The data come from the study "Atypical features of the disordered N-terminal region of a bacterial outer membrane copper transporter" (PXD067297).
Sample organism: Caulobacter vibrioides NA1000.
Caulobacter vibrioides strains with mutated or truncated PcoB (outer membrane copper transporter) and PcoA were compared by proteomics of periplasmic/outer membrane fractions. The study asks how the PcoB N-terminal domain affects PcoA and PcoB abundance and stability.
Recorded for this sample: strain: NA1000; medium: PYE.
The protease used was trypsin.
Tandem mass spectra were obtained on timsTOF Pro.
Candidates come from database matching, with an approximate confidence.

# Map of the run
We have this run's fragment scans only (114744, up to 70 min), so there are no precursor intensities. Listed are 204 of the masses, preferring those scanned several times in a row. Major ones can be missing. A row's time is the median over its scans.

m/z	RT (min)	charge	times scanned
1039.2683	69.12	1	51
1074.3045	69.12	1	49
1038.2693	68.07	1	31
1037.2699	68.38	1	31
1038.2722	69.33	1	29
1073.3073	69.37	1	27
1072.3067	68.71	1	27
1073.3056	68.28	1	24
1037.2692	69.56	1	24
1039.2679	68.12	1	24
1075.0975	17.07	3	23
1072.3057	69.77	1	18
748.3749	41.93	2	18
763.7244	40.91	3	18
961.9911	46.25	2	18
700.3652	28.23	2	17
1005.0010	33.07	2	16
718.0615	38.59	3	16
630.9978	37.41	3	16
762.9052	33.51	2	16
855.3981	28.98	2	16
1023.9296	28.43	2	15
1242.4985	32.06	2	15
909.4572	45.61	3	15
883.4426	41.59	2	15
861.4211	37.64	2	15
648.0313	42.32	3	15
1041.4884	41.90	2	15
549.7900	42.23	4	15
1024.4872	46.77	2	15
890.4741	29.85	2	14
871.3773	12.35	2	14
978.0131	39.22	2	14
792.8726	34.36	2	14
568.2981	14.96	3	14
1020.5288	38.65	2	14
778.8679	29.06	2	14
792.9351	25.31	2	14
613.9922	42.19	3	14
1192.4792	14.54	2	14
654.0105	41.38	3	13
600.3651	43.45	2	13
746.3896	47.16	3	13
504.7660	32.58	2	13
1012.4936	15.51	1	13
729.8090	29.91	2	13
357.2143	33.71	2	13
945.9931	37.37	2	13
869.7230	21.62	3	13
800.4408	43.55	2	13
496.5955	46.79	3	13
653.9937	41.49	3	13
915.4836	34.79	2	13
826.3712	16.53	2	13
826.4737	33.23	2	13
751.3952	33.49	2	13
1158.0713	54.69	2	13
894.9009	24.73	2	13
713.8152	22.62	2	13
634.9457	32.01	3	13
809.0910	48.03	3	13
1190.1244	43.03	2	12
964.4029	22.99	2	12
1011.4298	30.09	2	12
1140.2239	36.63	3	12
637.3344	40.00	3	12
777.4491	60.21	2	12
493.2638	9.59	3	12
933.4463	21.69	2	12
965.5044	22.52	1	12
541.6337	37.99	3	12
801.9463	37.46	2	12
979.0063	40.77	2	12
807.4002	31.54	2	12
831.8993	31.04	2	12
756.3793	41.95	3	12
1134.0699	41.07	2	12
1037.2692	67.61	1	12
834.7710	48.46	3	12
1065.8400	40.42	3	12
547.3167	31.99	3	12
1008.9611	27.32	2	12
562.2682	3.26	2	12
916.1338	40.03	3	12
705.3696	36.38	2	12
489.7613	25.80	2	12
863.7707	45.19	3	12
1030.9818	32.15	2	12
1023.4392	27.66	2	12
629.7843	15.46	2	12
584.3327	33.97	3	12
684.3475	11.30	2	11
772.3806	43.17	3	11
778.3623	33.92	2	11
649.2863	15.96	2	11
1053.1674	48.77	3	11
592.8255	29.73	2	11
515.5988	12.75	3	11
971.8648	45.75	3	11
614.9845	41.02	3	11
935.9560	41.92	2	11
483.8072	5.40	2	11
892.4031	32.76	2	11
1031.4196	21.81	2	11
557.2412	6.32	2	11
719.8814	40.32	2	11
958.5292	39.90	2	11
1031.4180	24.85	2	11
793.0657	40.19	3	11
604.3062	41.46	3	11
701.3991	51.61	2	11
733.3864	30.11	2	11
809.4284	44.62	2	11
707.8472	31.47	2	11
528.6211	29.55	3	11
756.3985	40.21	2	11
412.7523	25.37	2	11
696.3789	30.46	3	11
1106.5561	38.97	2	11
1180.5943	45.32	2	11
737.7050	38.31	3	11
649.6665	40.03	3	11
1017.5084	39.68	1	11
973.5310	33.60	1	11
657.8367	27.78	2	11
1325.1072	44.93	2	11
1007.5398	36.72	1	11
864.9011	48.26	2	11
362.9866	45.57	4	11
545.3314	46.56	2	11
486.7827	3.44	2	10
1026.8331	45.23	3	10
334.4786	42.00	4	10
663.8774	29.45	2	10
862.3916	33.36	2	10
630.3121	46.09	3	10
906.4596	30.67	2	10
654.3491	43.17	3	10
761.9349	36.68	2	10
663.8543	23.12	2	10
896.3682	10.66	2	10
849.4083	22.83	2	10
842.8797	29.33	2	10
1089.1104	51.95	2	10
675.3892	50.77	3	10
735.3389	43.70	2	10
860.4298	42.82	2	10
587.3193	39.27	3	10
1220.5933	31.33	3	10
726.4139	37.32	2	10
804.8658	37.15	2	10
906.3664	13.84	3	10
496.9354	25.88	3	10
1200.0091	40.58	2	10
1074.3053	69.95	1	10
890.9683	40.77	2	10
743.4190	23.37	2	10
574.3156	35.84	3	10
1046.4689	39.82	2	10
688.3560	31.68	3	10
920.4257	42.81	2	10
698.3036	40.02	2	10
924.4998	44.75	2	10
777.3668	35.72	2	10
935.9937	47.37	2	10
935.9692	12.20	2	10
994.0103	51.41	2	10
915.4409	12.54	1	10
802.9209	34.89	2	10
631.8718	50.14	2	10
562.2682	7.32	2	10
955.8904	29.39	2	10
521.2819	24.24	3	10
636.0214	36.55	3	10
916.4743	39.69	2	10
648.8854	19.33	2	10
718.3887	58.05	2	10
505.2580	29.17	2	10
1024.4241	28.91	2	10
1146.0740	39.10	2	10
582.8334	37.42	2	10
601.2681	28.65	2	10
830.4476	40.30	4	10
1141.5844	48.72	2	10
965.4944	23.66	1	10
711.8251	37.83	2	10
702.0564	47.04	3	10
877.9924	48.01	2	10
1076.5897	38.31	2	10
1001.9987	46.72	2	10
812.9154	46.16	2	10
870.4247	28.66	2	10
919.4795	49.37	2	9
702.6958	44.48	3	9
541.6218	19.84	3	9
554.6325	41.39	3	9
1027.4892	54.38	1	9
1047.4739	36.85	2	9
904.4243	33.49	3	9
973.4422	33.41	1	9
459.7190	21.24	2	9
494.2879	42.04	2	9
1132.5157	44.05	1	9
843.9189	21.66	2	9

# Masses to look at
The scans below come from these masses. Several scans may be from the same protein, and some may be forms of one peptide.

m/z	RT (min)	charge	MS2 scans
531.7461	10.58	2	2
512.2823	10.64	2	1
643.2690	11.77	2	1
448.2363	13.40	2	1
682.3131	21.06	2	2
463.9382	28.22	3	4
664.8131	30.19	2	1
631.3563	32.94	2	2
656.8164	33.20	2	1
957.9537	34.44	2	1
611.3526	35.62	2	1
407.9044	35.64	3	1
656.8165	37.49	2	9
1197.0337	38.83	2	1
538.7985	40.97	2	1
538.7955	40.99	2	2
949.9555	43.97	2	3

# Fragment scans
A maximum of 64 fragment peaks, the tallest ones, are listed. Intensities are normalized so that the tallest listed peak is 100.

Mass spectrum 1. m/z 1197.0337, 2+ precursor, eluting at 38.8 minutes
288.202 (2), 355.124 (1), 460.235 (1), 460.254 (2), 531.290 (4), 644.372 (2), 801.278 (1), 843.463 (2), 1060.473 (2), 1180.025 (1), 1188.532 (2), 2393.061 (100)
Sequence: C(cam)LVC(cam)QNESIDDSEAQLAGDLR
Assignment confidence: 90%
Source protein: Cytochrome c-type biogenesis protein (CCNA_02847, A0A0H3CAV2)
Fragment matches:
288.202 2 y2
355.124 1 none
460.235 1 none
460.254 2 y4
531.290 4 y5
644.372 2 y6
801.278 1 none
843.463 2 y8
1060.473 2 y19(2+)
1180.025 1 none
1188.532 2 p-17(2+)
2393.061 100 p

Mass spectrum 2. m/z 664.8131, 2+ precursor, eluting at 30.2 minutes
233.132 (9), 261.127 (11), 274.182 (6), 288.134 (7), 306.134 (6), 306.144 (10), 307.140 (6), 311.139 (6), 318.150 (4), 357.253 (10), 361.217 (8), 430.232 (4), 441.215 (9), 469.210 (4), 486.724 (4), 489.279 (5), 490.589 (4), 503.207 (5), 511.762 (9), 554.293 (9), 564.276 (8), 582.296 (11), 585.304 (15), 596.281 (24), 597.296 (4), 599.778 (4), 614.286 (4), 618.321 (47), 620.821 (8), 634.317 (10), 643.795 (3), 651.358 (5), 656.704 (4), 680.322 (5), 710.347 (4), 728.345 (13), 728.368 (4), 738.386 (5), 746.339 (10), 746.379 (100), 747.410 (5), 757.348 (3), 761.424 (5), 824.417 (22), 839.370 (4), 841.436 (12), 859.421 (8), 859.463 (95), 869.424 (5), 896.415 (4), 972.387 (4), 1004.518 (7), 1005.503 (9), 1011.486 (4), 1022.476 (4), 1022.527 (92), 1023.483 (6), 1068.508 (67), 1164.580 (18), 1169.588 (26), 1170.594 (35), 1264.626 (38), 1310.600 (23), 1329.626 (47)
Sequence: M(ox)IGGESSFM(ox)PLK
Assignment confidence: 90%
Source protein: Protein translocase subunit SecY (secY, A0A0H3C710)
Fragment matches:
233.132 9 a2
261.127 11 b2
274.182 6 none
288.134 7 none
306.134 6 none
306.144 10 none
307.140 6 none
311.139 6 none
318.150 4 b3
357.253 10 y3
361.217 8 none
430.232 4 none
441.215 9 none
469.210 4 none
486.724 4 none
489.279 5 none
490.589 4 none
503.207 5 none
511.762 9 none
554.293 9 none
564.276 8 none
582.296 11 y11-18(2+)
585.304 15 none
596.281 24 none
597.296 4 none
599.778 4 none
614.286 4 none
618.321 47 none
620.821 8 none
634.317 10 none
643.795 3 none
651.358 5 y5
656.704 4 none
680.322 5 none
710.347 4 none
728.345 13 none
728.368 4 none
738.386 5 y6
746.339 10 none
746.379 100 none
747.410 5 none
757.348 3 none
761.424 5 y7-64
824.417 22 none
839.370 4 none
841.436 12 none
859.421 8 none
859.463 95 none
869.424 5 none
896.415 4 none
972.387 4 b9
1004.518 7 none
1005.503 9 none
1011.486 4 y9
1022.476 4 none
1022.527 92 none
1023.483 6 none
1068.508 67 y10
1164.580 18 y11-17
1169.588 26 none
1170.594 35 none
1264.626 38 none
1310.600 23 none
1329.626 47 none

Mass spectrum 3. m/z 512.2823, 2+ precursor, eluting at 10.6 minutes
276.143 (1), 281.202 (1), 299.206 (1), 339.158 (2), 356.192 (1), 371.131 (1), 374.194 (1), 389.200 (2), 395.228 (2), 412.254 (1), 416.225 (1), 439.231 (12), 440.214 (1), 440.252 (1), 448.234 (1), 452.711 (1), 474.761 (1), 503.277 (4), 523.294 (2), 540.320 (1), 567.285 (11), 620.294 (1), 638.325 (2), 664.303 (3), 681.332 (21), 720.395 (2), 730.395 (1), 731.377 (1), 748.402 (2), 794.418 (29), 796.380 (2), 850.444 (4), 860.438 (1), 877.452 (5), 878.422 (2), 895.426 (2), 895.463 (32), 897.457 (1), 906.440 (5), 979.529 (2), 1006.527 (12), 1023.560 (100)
Sequence: KTLNQYTR
Assignment confidence: 99%
Source protein: Protein translocase subunit SecY (secY, A0A0H3C710)
Fragment matches:
276.143 1 none
281.202 1 none
299.206 1 none
339.158 2 none
356.192 1 int(LNQ)
371.131 1 none
374.194 1 none
389.200 2 y6-17(2+)
395.228 2 none
412.254 1 none
416.225 1 b7-18(2+)
439.231 12 y3
440.214 1 none
440.252 1 b4-17
448.234 1 y7(2+)
452.711 1 none
474.761 1 none
503.277 4 p-18(2+)
523.294 2 none
540.320 1 none
567.285 11 y4
620.294 1 none
638.325 2 none
664.303 3 y5-17
681.332 21 y5
720.395 2 none
730.395 1 b6-18
731.377 1 b6-17
748.402 2 b6
794.418 29 y6
796.380 2 none
850.444 4 none
860.438 1 none
877.452 5 y7-18
878.422 2 y7-17
895.426 2 none
895.463 32 y7
897.457 1 none
906.440 5 none
979.529 2 none
1006.527 12 none
1023.560 100 p

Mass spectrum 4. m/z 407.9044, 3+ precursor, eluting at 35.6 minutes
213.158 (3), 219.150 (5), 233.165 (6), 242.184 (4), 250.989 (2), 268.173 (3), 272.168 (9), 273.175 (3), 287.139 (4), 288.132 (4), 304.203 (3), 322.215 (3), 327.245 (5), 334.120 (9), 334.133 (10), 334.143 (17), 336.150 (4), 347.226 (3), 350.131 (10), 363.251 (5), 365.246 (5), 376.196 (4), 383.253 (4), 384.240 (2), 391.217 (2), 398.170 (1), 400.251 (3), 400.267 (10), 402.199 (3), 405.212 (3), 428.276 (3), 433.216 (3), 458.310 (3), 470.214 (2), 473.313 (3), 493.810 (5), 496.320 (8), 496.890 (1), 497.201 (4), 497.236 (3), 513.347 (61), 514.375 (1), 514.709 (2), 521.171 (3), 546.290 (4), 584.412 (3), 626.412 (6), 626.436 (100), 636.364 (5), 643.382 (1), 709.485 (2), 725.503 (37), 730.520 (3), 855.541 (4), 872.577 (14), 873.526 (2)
Sequence: YGEFVLLKPR
Assignment confidence: 99%
Source protein: Cytochrome c-type biogenesis protein (CCNA_02847, A0A0H3CAV2)
Fragment matches:
213.158 3 int(VL)
219.150 5 none
233.165 6 none
242.184 4 int(LK)
250.989 2 none
268.173 3 none
272.168 9 y2
273.175 3 none
287.139 4 none
288.132 4 none
304.203 3 none
322.215 3 none
327.245 5 none
334.120 9 none
334.133 10 none
334.143 17 none
336.150 4 none
347.226 3 none
350.131 10 b3
363.251 5 y6(2+)
365.246 5 none
376.196 4 none
383.253 4 none
384.240 2 none
391.217 2 none
398.170 1 none
400.251 3 none
400.267 10 y3
402.199 3 none
405.212 3 none
428.276 3 y7-17(2+)
433.216 3 none
458.310 3 none
470.214 2 none
473.313 3 int(FVLL)
493.810 5 none
496.320 8 y4-17
496.890 1 none
497.201 4 b4
497.236 3 none
513.347 61 y4
514.375 1 none
514.709 2 none
521.171 3 none
546.290 4 none
584.412 3 none
626.412 6 none
626.436 100 y5
636.364 5 none
643.382 1 none
709.485 2 none
725.503 37 y6
730.520 3 none
855.541 4 y7-17
872.577 14 y7
873.526 2 none

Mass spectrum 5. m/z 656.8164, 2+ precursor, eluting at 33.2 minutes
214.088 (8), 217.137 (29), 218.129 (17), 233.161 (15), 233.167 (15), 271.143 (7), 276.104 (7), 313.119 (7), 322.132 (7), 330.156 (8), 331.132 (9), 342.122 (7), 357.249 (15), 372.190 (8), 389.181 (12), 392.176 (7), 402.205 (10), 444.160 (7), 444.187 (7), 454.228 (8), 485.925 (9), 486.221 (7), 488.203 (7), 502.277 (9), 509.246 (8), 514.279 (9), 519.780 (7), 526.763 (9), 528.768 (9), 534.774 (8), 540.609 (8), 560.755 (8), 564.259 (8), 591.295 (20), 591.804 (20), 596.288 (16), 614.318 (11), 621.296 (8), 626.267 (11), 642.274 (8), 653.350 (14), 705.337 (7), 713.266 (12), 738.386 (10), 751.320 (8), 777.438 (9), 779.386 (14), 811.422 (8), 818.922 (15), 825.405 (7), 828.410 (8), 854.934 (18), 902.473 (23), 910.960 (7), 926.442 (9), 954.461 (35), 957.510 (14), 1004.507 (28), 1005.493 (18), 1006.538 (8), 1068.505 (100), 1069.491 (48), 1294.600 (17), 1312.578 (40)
Relative to scan 2, this peptide measures about 15.99 Da lighter. Recurring here: scan 2's y3, y6 and y10.
Sequence: MIGGESSFM(ox)PLK
Assignment confidence: 99%
Source protein: Protein translocase subunit SecY (secY, A0A0H3C710)
Fragment matches:
214.088 8 none
217.137 29 a2
218.129 17 none
233.161 15 none
233.167 15 none
271.143 7 none
276.104 7 none
313.119 7 none
322.132 7 none
330.156 8 none
331.132 9 none
342.122 7 none
357.249 15 y3
372.190 8 none
389.181 12 none
392.176 7 none
402.205 10 none
444.160 7 none
444.187 7 none
454.228 8 none
485.925 9 none
486.221 7 none
488.203 7 none
502.277 9 none
509.246 8 none
514.279 9 none
519.780 7 none
526.763 9 none
528.768 9 none
534.774 8 none
540.609 8 none
560.755 8 none
564.259 8 none
591.295 20 y11(2+)
591.804 20 none
596.288 16 none
614.318 11 none
621.296 8 none
626.267 11 none
642.274 8 none
653.350 14 none
705.337 7 none
713.266 12 none
738.386 10 y6
751.320 8 none
777.438 9 none
779.386 14 none
811.422 8 none
818.922 15 none
825.405 7 none
828.410 8 none
854.934 18 none
902.473 23 none
910.960 7 none
926.442 9 none
954.461 35 y8
957.510 14 none
1004.507 28 y10-64
1005.493 18 none
1006.538 8 none
1068.505 100 y10
1069.491 48 none
1294.600 17 none
1312.578 40 none

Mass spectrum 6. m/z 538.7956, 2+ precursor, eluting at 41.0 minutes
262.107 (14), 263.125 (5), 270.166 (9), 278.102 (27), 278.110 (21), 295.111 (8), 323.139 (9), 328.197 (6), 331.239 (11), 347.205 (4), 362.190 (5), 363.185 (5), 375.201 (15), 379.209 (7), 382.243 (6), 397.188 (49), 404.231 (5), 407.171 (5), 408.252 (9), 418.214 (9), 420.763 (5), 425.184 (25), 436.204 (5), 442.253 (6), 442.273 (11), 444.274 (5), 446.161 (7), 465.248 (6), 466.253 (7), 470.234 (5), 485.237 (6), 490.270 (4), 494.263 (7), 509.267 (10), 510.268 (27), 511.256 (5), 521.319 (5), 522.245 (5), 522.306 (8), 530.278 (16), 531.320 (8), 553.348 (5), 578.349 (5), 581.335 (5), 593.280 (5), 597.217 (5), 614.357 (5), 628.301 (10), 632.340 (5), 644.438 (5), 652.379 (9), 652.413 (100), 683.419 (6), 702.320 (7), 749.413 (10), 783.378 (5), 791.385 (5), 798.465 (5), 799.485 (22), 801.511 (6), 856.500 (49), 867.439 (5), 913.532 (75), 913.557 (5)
Sequence: YGGFLPGIRP
Assignment confidence: 99%
Source protein: Protein translocase subunit SecY (secY, A0A0H3C710)
Fragment matches:
262.107 14 none
263.125 5 none
270.166 9 y5(2+)
278.102 27 none
278.110 21 b3
295.111 8 none
323.139 9 none
328.197 6 none
331.239 11 none
347.205 4 none
362.190 5 none
363.185 5 none
375.201 15 int(GGFL)
379.209 7 none
382.243 6 none
397.188 49 a4
404.231 5 none
407.171 5 b4-18
408.252 9 none
418.214 9 none
420.763 5 none
425.184 25 b4
436.204 5 none
442.253 6 none
442.273 11 y4
444.274 5 none
446.161 7 none
465.248 6 none
466.253 7 none
470.234 5 none
485.237 6 none
490.270 4 none
494.263 7 none
509.267 10 none
510.268 27 none
511.256 5 none
521.319 5 none
522.245 5 none
522.306 8 y5-17
530.278 16 p-17(2+)
531.320 8 none
553.348 5 none
578.349 5 none
581.335 5 none
593.280 5 none
597.217 5 none
614.357 5 none
628.301 10 none
632.340 5 none
644.438 5 none
652.379 9 none
652.413 100 y6
683.419 6 none
702.320 7 none
749.413 10 none
783.378 5 none
791.385 5 none
798.465 5 none
799.485 22 y7
801.511 6 none
856.500 49 y8
867.439 5 none
913.532 75 y9
913.557 5 none

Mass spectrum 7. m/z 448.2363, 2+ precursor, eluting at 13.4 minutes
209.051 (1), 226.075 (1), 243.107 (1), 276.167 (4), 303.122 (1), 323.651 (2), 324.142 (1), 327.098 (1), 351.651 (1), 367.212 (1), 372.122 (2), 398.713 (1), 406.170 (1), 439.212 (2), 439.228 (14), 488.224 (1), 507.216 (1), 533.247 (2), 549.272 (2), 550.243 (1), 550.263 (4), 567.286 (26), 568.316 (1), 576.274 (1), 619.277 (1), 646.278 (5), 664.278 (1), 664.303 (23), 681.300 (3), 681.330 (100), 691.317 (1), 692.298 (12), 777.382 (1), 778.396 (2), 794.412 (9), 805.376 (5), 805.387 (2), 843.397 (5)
Relative to scan 3, this peptide measures about 128.09 Da lighter. Shared peaks include scan 3's y3, y4, y5 and y6.
Sequence: TLNQYTR
Assignment confidence: 99%
Source protein: Protein translocase subunit SecY (secY, A0A0H3C710)
Fragment matches:
209.051 1 none
226.075 1 none
243.107 1 int(NQ)
276.167 4 y2
303.122 1 none
323.651 2 none
324.142 1 none
327.098 1 none
351.651 1 none
367.212 1 none
372.122 2 none
398.713 1 none
406.170 1 int(NQY)
439.212 2 none
439.228 14 y3
488.224 1 none
507.216 1 int(NQYT)
533.247 2 none
549.272 2 y4-18
550.243 1 none
550.263 4 y4-17
567.286 26 y4
568.316 1 none
576.274 1 none
619.277 1 none
646.278 5 none
664.278 1 none
664.303 23 y5-17
681.300 3 none
681.330 100 y5
691.317 1 none
692.298 12 none
777.382 1 y6-17
778.396 2 none
794.412 9 y6
805.376 5 none
805.387 2 none
843.397 5 none

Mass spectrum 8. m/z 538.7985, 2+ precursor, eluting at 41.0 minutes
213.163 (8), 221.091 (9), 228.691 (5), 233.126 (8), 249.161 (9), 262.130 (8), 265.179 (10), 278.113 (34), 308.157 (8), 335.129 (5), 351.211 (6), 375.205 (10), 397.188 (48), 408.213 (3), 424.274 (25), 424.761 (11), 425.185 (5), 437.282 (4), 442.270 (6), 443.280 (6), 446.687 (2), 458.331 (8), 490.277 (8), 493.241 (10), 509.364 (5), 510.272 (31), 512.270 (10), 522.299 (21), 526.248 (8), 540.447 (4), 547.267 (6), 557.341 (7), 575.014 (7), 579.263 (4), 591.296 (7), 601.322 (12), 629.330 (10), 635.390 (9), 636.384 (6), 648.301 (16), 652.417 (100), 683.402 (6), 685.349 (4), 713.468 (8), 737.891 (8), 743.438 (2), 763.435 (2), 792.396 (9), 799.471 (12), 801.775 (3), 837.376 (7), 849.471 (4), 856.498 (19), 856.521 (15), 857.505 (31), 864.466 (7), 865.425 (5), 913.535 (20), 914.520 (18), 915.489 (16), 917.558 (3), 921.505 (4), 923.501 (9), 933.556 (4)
Same precursor as scan 6 and at about the same time. Recurring here: that scan's b3, b4, y4, y6, y7, y8 and y9.
Sequence: YGGFLPGIRP
Assignment confidence: 98%
Source protein: Protein translocase subunit SecY (secY, A0A0H3C710)
Fragment matches:
213.163 8 none
221.091 9 b2
228.691 5 none
233.126 8 none
249.161 9 none
262.130 8 none
265.179 10 none
278.113 34 b3
308.157 8 none
335.129 5 none
351.211 6 none
375.205 10 none
397.188 48 a4
408.213 3 none
424.274 25 none
424.761 11 none
425.185 5 b4
437.282 4 none
442.270 6 y4
443.280 6 none
446.687 2 none
458.331 8 none
490.277 8 none
493.241 10 none
509.364 5 none
510.272 31 none
512.270 10 none
522.299 21 y5-17
526.248 8 none
540.447 4 none
547.267 6 none
557.341 7 none
575.014 7 none
579.263 4 none
591.296 7 none
601.322 12 none
629.330 10 none
635.390 9 y6-17
636.384 6 none
648.301 16 none
652.417 100 y6
683.402 6 none
685.349 4 none
713.468 8 none
737.891 8 none
743.438 2 none
763.435 2 none
792.396 9 none
799.471 12 y7
801.775 3 none
837.376 7 none
849.471 4 none
856.498 19 y8
856.521 15 none
857.505 31 none
864.466 7 none
865.425 5 none
913.535 20 y9
914.520 18 none
915.489 16 none
917.558 3 none
921.505 4 none
923.501 9 none
933.556 4 none

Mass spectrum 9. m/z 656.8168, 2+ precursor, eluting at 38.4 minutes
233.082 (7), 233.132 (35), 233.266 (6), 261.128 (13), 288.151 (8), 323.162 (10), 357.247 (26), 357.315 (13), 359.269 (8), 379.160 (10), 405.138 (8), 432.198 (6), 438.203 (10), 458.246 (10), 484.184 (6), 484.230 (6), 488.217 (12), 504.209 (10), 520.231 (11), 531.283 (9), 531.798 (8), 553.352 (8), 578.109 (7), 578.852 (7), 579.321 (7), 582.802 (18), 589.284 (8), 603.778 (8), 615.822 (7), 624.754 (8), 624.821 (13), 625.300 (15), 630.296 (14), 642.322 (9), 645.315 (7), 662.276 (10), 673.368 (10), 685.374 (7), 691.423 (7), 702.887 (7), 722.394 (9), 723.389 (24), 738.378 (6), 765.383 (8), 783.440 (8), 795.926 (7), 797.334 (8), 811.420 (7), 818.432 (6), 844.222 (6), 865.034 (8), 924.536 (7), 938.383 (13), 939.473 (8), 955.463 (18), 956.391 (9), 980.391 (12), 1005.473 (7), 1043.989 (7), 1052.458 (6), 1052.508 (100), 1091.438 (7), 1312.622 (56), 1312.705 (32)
Relative to scan 2, the neutral mass is about 15.99 Da lighter. Shared peaks include scan 2's b2 and y3. Moved by the same mass: that scan's b9 to 956.391, y6 to 722.394, y10 to 1052.508.
Sequence: M(ox)IGGESSFMPLK
Assignment confidence: 90%
Source protein: Protein translocase subunit SecY (secY, A0A0H3C710)
Fragment matches:
233.082 7 none
233.132 35 a2
233.266 6 none
261.128 13 b2
288.151 8 none
323.162 10 none
357.247 26 y3
357.315 13 none
359.269 8 none
379.160 10 none
405.138 8 none
432.198 6 none
438.203 10 none
458.246 10 none
484.184 6 none
484.230 6 none
488.217 12 none
504.209 10 b5
520.231 11 none
531.283 9 none
531.798 8 none
553.352 8 none
578.109 7 none
578.852 7 none
579.321 7 none
582.802 18 none
589.284 8 none
603.778 8 none
615.822 7 none
624.754 8 none
624.821 13 p-64(2+)
625.300 15 none
630.296 14 none
642.322 9 none
645.315 7 none
662.276 10 none
673.368 10 none
685.374 7 none
691.423 7 none
702.887 7 none
722.394 9 y6
723.389 24 none
738.378 6 none
765.383 8 none
783.440 8 none
795.926 7 none
797.334 8 none
811.420 7 none
818.432 6 none
844.222 6 none
865.034 8 none
924.536 7 none
938.383 13 b9-18
939.473 8 none
955.463 18 none
956.391 9 b9
980.391 12 none
1005.473 7 none
1043.989 7 none
1052.458 6 none
1052.508 100 y10
1091.438 7 none
1312.622 56 p
1312.705 32 none

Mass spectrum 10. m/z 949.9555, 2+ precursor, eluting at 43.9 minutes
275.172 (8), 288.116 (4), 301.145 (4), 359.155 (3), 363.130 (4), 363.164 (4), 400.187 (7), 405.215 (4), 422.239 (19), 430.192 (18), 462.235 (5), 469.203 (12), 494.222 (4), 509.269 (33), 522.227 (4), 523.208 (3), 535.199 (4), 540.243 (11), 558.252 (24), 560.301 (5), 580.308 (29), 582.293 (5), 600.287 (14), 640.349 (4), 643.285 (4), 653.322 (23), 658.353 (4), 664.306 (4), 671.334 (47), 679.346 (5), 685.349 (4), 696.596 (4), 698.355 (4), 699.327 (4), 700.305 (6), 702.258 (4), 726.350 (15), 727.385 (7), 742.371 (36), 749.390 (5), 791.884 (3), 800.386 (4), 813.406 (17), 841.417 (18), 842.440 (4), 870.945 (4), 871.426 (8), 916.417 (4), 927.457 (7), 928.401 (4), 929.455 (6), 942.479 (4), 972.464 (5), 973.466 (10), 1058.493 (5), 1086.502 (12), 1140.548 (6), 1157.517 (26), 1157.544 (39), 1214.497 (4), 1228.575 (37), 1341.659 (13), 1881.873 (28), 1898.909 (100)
Sequence: ASAAEQLAANMNFASFQK
Assignment confidence: 99%
Source protein: Protein translocase subunit SecY (secY, A0A0H3C710)
Fragment matches:
275.172 8 y2
288.116 4 none
301.145 4 none
359.155 3 int(SAAE)
363.130 4 none
363.164 4 int(SFQ)
400.187 7 none
405.215 4 y3-17
422.239 19 y3
430.192 18 b5
462.235 5 none
469.203 12 none
494.222 4 none
509.269 33 y4
522.227 4 none
523.208 3 none
535.199 4 none
540.243 11 b6-18
558.252 24 b6
560.301 5 none
580.308 29 y5
582.293 5 none
600.287 14 none
640.349 4 none
643.285 4 none
653.322 23 b7-18
658.353 4 none
664.306 4 none
671.334 47 b7
679.346 5 none
685.349 4 none
696.596 4 none
698.355 4 none
699.327 4 none
700.305 6 none
702.258 4 none
726.350 15 y13-18(2+)
727.385 7 none
742.371 36 b8
749.390 5 none
791.884 3 none
800.386 4 none
813.406 17 b9
841.417 18 y7
842.440 4 none
870.945 4 none
871.426 8 none
916.417 4 none
927.457 7 b10
928.401 4 none
929.455 6 none
942.479 4 none
972.464 5 y8
973.466 10 none
1058.493 5 b11
1086.502 12 y9
1140.548 6 none
1157.517 26 none
1157.544 39 y10
1214.497 4 none
1228.575 37 y11
1341.659 13 y12
1881.873 28 none
1898.909 100 p

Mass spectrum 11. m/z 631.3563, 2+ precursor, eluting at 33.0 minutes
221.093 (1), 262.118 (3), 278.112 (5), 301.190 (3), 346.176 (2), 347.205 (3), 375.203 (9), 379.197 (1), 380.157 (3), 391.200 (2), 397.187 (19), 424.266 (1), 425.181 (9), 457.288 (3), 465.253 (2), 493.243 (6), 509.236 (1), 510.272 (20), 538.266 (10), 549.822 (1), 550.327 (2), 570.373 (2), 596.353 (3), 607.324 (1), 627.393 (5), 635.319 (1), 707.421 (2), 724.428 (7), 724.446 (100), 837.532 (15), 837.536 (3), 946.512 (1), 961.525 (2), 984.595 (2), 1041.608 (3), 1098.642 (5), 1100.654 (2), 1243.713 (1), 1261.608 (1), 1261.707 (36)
Compared with scan 8, the neutral mass is about 185.12 Da heavier. Shared peaks include that scan's b2, b3 and b4. Moved by the same mass: that scan's y4 to 627.393 (y6 here), y6 to 837.532 (y8 here), y7 to 984.595 (y9 here), y9 to 1098.642 (y11 here).
Sequence: YGGFLPGIRPGK
Assignment confidence: 99%
Source protein: Protein translocase subunit SecY (secY, A0A0H3C710)
Fragment matches:
221.093 1 b2
262.118 3 int(GGF)
278.112 5 b3
301.190 3 y3
346.176 2 none
347.205 3 none
375.203 9 int(GGFL)
379.197 1 none
380.157 3 none
391.200 2 none
397.187 19 a4
424.266 1 int(PGIR)
425.181 9 b4
457.288 3 y4
465.253 2 none
493.243 6 none
509.236 1 none
510.272 20 a5
538.266 10 b5
549.822 1 y11(2+)
550.327 2 none
570.373 2 y5
596.353 3 none
607.324 1 a6
627.393 5 y6
635.319 1 b6
707.421 2 y7-17
724.428 7 none
724.446 100 y7
837.532 15 y8
837.536 3 none
946.512 1 none
961.525 2 b9
984.595 2 y9
1041.608 3 none
1098.642 5 y11
1100.654 2 none
1243.713 1 none
1261.608 1 none
1261.707 36 p

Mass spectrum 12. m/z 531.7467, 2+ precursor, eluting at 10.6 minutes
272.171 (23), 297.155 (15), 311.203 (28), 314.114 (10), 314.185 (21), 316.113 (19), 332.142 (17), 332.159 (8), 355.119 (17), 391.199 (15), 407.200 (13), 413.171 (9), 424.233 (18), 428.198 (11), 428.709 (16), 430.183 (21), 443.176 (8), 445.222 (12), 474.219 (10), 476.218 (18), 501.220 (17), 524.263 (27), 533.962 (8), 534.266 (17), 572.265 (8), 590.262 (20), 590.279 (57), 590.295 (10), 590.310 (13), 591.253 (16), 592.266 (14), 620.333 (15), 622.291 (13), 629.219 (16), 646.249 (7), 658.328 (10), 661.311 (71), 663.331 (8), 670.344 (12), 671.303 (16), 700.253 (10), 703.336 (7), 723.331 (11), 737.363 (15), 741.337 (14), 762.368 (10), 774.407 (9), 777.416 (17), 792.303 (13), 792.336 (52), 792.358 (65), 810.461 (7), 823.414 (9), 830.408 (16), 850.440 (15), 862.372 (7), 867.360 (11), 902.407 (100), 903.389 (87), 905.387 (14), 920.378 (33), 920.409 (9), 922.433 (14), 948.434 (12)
Sequence: none found

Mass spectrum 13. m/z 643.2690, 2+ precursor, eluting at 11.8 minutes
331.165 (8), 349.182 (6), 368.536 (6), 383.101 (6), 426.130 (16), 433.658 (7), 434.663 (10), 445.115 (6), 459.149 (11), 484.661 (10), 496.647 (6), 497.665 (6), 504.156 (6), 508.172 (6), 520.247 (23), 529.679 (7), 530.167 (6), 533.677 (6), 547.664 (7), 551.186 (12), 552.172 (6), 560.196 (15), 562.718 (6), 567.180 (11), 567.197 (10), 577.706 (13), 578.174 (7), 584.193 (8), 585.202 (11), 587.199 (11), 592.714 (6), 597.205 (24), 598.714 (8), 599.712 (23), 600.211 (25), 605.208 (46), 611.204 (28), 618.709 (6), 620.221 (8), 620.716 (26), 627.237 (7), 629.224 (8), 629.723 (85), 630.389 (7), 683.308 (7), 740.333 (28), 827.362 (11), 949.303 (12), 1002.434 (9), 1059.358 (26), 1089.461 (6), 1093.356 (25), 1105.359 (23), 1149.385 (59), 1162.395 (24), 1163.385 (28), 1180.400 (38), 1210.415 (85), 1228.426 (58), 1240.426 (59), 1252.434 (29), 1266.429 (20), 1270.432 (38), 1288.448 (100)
Sequence: not identified

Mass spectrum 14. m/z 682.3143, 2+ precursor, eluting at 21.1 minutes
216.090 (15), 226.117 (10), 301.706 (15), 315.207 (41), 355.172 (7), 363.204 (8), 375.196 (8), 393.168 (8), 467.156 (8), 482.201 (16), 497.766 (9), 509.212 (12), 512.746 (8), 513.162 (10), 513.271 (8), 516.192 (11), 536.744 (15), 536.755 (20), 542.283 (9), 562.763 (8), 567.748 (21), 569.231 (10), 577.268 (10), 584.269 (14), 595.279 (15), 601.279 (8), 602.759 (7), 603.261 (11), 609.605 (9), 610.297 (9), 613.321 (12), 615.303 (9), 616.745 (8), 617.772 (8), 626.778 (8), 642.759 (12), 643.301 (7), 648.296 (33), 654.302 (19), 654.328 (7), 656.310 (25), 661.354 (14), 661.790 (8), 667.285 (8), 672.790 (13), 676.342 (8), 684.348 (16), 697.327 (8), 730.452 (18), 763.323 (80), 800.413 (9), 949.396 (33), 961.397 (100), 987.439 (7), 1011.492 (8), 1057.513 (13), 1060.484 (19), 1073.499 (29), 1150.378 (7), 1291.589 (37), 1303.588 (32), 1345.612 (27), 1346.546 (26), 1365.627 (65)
Sequence: not identified

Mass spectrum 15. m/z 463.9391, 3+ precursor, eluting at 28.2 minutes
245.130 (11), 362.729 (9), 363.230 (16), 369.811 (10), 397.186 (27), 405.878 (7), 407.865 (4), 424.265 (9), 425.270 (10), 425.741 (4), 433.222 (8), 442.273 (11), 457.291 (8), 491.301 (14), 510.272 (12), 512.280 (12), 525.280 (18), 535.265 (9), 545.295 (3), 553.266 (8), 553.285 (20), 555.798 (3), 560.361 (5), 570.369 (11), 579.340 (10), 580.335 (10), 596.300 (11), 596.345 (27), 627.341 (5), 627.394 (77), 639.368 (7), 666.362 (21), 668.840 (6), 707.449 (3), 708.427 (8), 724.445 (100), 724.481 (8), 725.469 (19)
Compared with scan 11, the neutral mass is about 128.10 Da heavier. The peaks in common include that scan's y4, y5, y6 and y7. Moved by the same mass: scan 11's b4 to 553.285 (b5 here), b5 to 666.362 (b6 here).
Sequence: KYGGFLPGIRPGK
Assignment confidence: 90%
Source protein: Protein translocase subunit SecY (secY, A0A0H3C710)
Fragment matches:
245.130 11 none
362.729 9 y7(2+)
363.230 16 none
369.811 10 none
397.186 27 none
405.878 7 none
407.865 4 none
424.265 9 int(PGIR)
425.270 10 none
425.741 4 none
433.222 8 none
442.273 11 none
457.291 8 y4
491.301 14 none
510.272 12 none
512.280 12 none
525.280 18 a5
535.265 9 b5-18
545.295 3 none
553.266 8 none
553.285 20 b5
555.798 3 none
560.361 5 none
570.369 11 y5
579.340 10 none
580.335 10 none
596.300 11 none
596.345 27 none
627.341 5 none
627.394 77 y6
639.368 7 none
666.362 21 b6
668.840 6 none
707.449 3 none
708.427 8 none
724.445 100 y7
724.481 8 none
725.469 19 none

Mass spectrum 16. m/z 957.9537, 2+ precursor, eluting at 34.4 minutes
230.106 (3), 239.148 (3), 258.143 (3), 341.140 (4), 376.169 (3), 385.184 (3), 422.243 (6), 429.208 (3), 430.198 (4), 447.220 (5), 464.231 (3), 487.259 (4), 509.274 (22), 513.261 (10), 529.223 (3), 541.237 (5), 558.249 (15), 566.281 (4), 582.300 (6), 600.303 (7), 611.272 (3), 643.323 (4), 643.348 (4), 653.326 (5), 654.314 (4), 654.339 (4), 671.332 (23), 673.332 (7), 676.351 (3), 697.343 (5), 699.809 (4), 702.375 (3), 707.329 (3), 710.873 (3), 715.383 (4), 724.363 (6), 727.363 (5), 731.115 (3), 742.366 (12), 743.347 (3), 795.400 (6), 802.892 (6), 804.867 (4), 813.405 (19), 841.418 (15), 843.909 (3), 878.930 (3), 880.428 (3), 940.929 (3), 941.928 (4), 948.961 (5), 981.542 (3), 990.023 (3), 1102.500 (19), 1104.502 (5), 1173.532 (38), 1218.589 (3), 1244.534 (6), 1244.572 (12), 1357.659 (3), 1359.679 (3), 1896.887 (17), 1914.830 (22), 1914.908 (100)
Compared with scan 10, the neutral mass is about 16.00 Da heavier. Shared peaks include that scan's b5, b6, b7, b8, b9, y3, y4 and y7. Moved by the same mass: scan 10's y9 to 1102.500, y10 to 1173.532, y11 to 1244.572, y12 to 1357.659.
Sequence: ASAAEQLAANM(ox)NFASFQK
Assignment confidence: 99%
Source protein: Protein translocase subunit SecY (secY, A0A0H3C710)
Fragment matches:
230.106 3 none
239.148 3 none
258.143 3 y2-17
341.140 4 none
376.169 3 none
385.184 3 none
422.243 6 y3
429.208 3 none
430.198 4 b5
447.220 5 none
464.231 3 none
487.259 4 none
509.274 22 y4
513.261 10 none
529.223 3 none
541.237 5 none
558.249 15 b6
566.281 4 none
582.300 6 none
600.303 7 none
611.272 3 none
643.323 4 none
643.348 4 none
653.326 5 b7-18
654.314 4 b7-17
654.339 4 none
671.332 23 b7
673.332 7 none
676.351 3 none
697.343 5 none
699.809 4 none
702.375 3 none
707.329 3 none
710.873 3 none
715.383 4 none
724.363 6 b8-18
727.363 5 y6
731.115 3 none
742.366 12 b8
743.347 3 y13(2+)
795.400 6 b9-18
802.892 6 none
804.867 4 none
813.405 19 b9
841.418 15 y7
843.909 3 none
878.930 3 y16(2+)
880.428 3 none
940.929 3 none
941.928 4 none
948.961 5 p-18(2+)
981.542 3 none
990.023 3 none
1102.500 19 y9
1104.502 5 none
1173.532 38 y10
1218.589 3 none
1244.534 6 none
1244.572 12 y11
1357.659 3 y12
1359.679 3 none
1896.887 17 none
1914.830 22 none
1914.908 100 p

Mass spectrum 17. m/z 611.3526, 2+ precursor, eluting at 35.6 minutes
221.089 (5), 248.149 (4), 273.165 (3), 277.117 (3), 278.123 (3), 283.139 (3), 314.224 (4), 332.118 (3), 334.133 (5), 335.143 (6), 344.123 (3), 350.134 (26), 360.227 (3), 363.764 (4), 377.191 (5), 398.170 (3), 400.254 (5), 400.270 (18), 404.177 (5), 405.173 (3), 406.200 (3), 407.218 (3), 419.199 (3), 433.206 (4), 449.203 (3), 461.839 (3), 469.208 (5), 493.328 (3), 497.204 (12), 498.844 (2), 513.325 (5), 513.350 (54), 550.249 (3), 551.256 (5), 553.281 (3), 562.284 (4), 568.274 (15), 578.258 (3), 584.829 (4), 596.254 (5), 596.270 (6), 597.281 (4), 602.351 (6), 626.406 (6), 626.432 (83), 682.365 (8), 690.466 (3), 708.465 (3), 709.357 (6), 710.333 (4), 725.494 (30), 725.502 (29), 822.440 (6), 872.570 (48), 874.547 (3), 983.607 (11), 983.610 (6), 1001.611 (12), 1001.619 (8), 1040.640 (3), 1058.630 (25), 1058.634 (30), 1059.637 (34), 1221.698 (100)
Same neutral mass as scan 4, at another charge and at about the same time. The peaks in common include that scan's b3, b4, y3, y4, y5, y6 and y7.
Sequence: YGEFVLLKPR
Assignment confidence: 99%
Source protein: Cytochrome c-type biogenesis protein (CCNA_02847, A0A0H3CAV2)
Fragment matches:
221.089 5 b2
248.149 4 none
273.165 3 none
277.117 3 int(EF)
278.123 3 none
283.139 3 none
314.224 4 none
332.118 3 none
334.133 5 none
335.143 6 none
344.123 3 none
350.134 26 b3
360.227 3 int(FVL)
363.764 4 none
377.191 5 none
398.170 3 none
400.254 5 none
400.270 18 y3
404.177 5 none
405.173 3 none
406.200 3 none
407.218 3 none
419.199 3 none
433.206 4 int(GEFV)
449.203 3 none
461.839 3 none
469.208 5 a4
493.328 3 none
497.204 12 b4
498.844 2 none
513.325 5 none
513.350 54 y4
550.249 3 none
551.256 5 none
553.281 3 none
562.284 4 none
568.274 15 a5
578.258 3 b5-18
584.829 4 none
596.254 5 none
596.270 6 b5
597.281 4 none
602.351 6 p-18(2+)
626.406 6 none
626.432 83 y5
682.365 8 none
690.466 3 none
708.465 3 none
709.357 6 b6
710.333 4 none
725.494 30 none
725.502 29 y6
822.440 6 b7
872.570 48 y7
874.547 3 none
983.607 11 y8-18
983.610 6 none
1001.611 12 y8
1001.619 8 none
1040.640 3 none
1058.630 25 none
1058.634 30 y9
1059.637 34 y9 13C
1221.698 100 p

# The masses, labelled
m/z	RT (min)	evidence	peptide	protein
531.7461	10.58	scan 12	no label	-
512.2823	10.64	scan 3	KTLNQYTR	secY
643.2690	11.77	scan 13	no label	-
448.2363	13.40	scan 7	TLNQYTR	secY
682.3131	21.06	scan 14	no label	-
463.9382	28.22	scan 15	KYGGFLPGIRPGK	secY
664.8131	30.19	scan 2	M(ox)IGGESSFM(ox)PLK	secY
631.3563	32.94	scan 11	YGGFLPGIRPGK	secY
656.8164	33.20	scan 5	MIGGESSFM(ox)PLK	secY
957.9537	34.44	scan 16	ASAAEQLAANM(ox)NFASFQK	secY
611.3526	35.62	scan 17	YGEFVLLKPR	Cytochrome c-type biogenesis protein (A0A0H3CAV2)
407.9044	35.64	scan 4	YGEFVLLKPR	Cytochrome c-type biogenesis protein (A0A0H3CAV2)
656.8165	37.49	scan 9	M(ox)IGGESSFMPLK	secY
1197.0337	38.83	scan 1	C(cam)LVC(cam)QNESIDDSEAQLAGDLR	Cytochrome c-type biogenesis protein (A0A0H3CAV2)
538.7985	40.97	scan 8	YGGFLPGIRP	secY
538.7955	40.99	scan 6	YGGFLPGIRP	secY
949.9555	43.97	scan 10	ASAAEQLAANMNFASFQK	secY

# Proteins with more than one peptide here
- Scans 1, 4 and 17: 2 peptides of Cytochrome c-type biogenesis protein (CCNA_02847, A0A0H3CAV2). These scans cover residues 45-65 and 89-98 of its 150 residues.
- Scans 2, 3, 5, 6, 7, 8, 9, 10, 11, 15 and 16: 7 peptides of Protein translocase subunit SecY (secY, A0A0H3C710). These scans cover residues 2-19, 119-126, 260-271 and 354-366 of its 451 residues.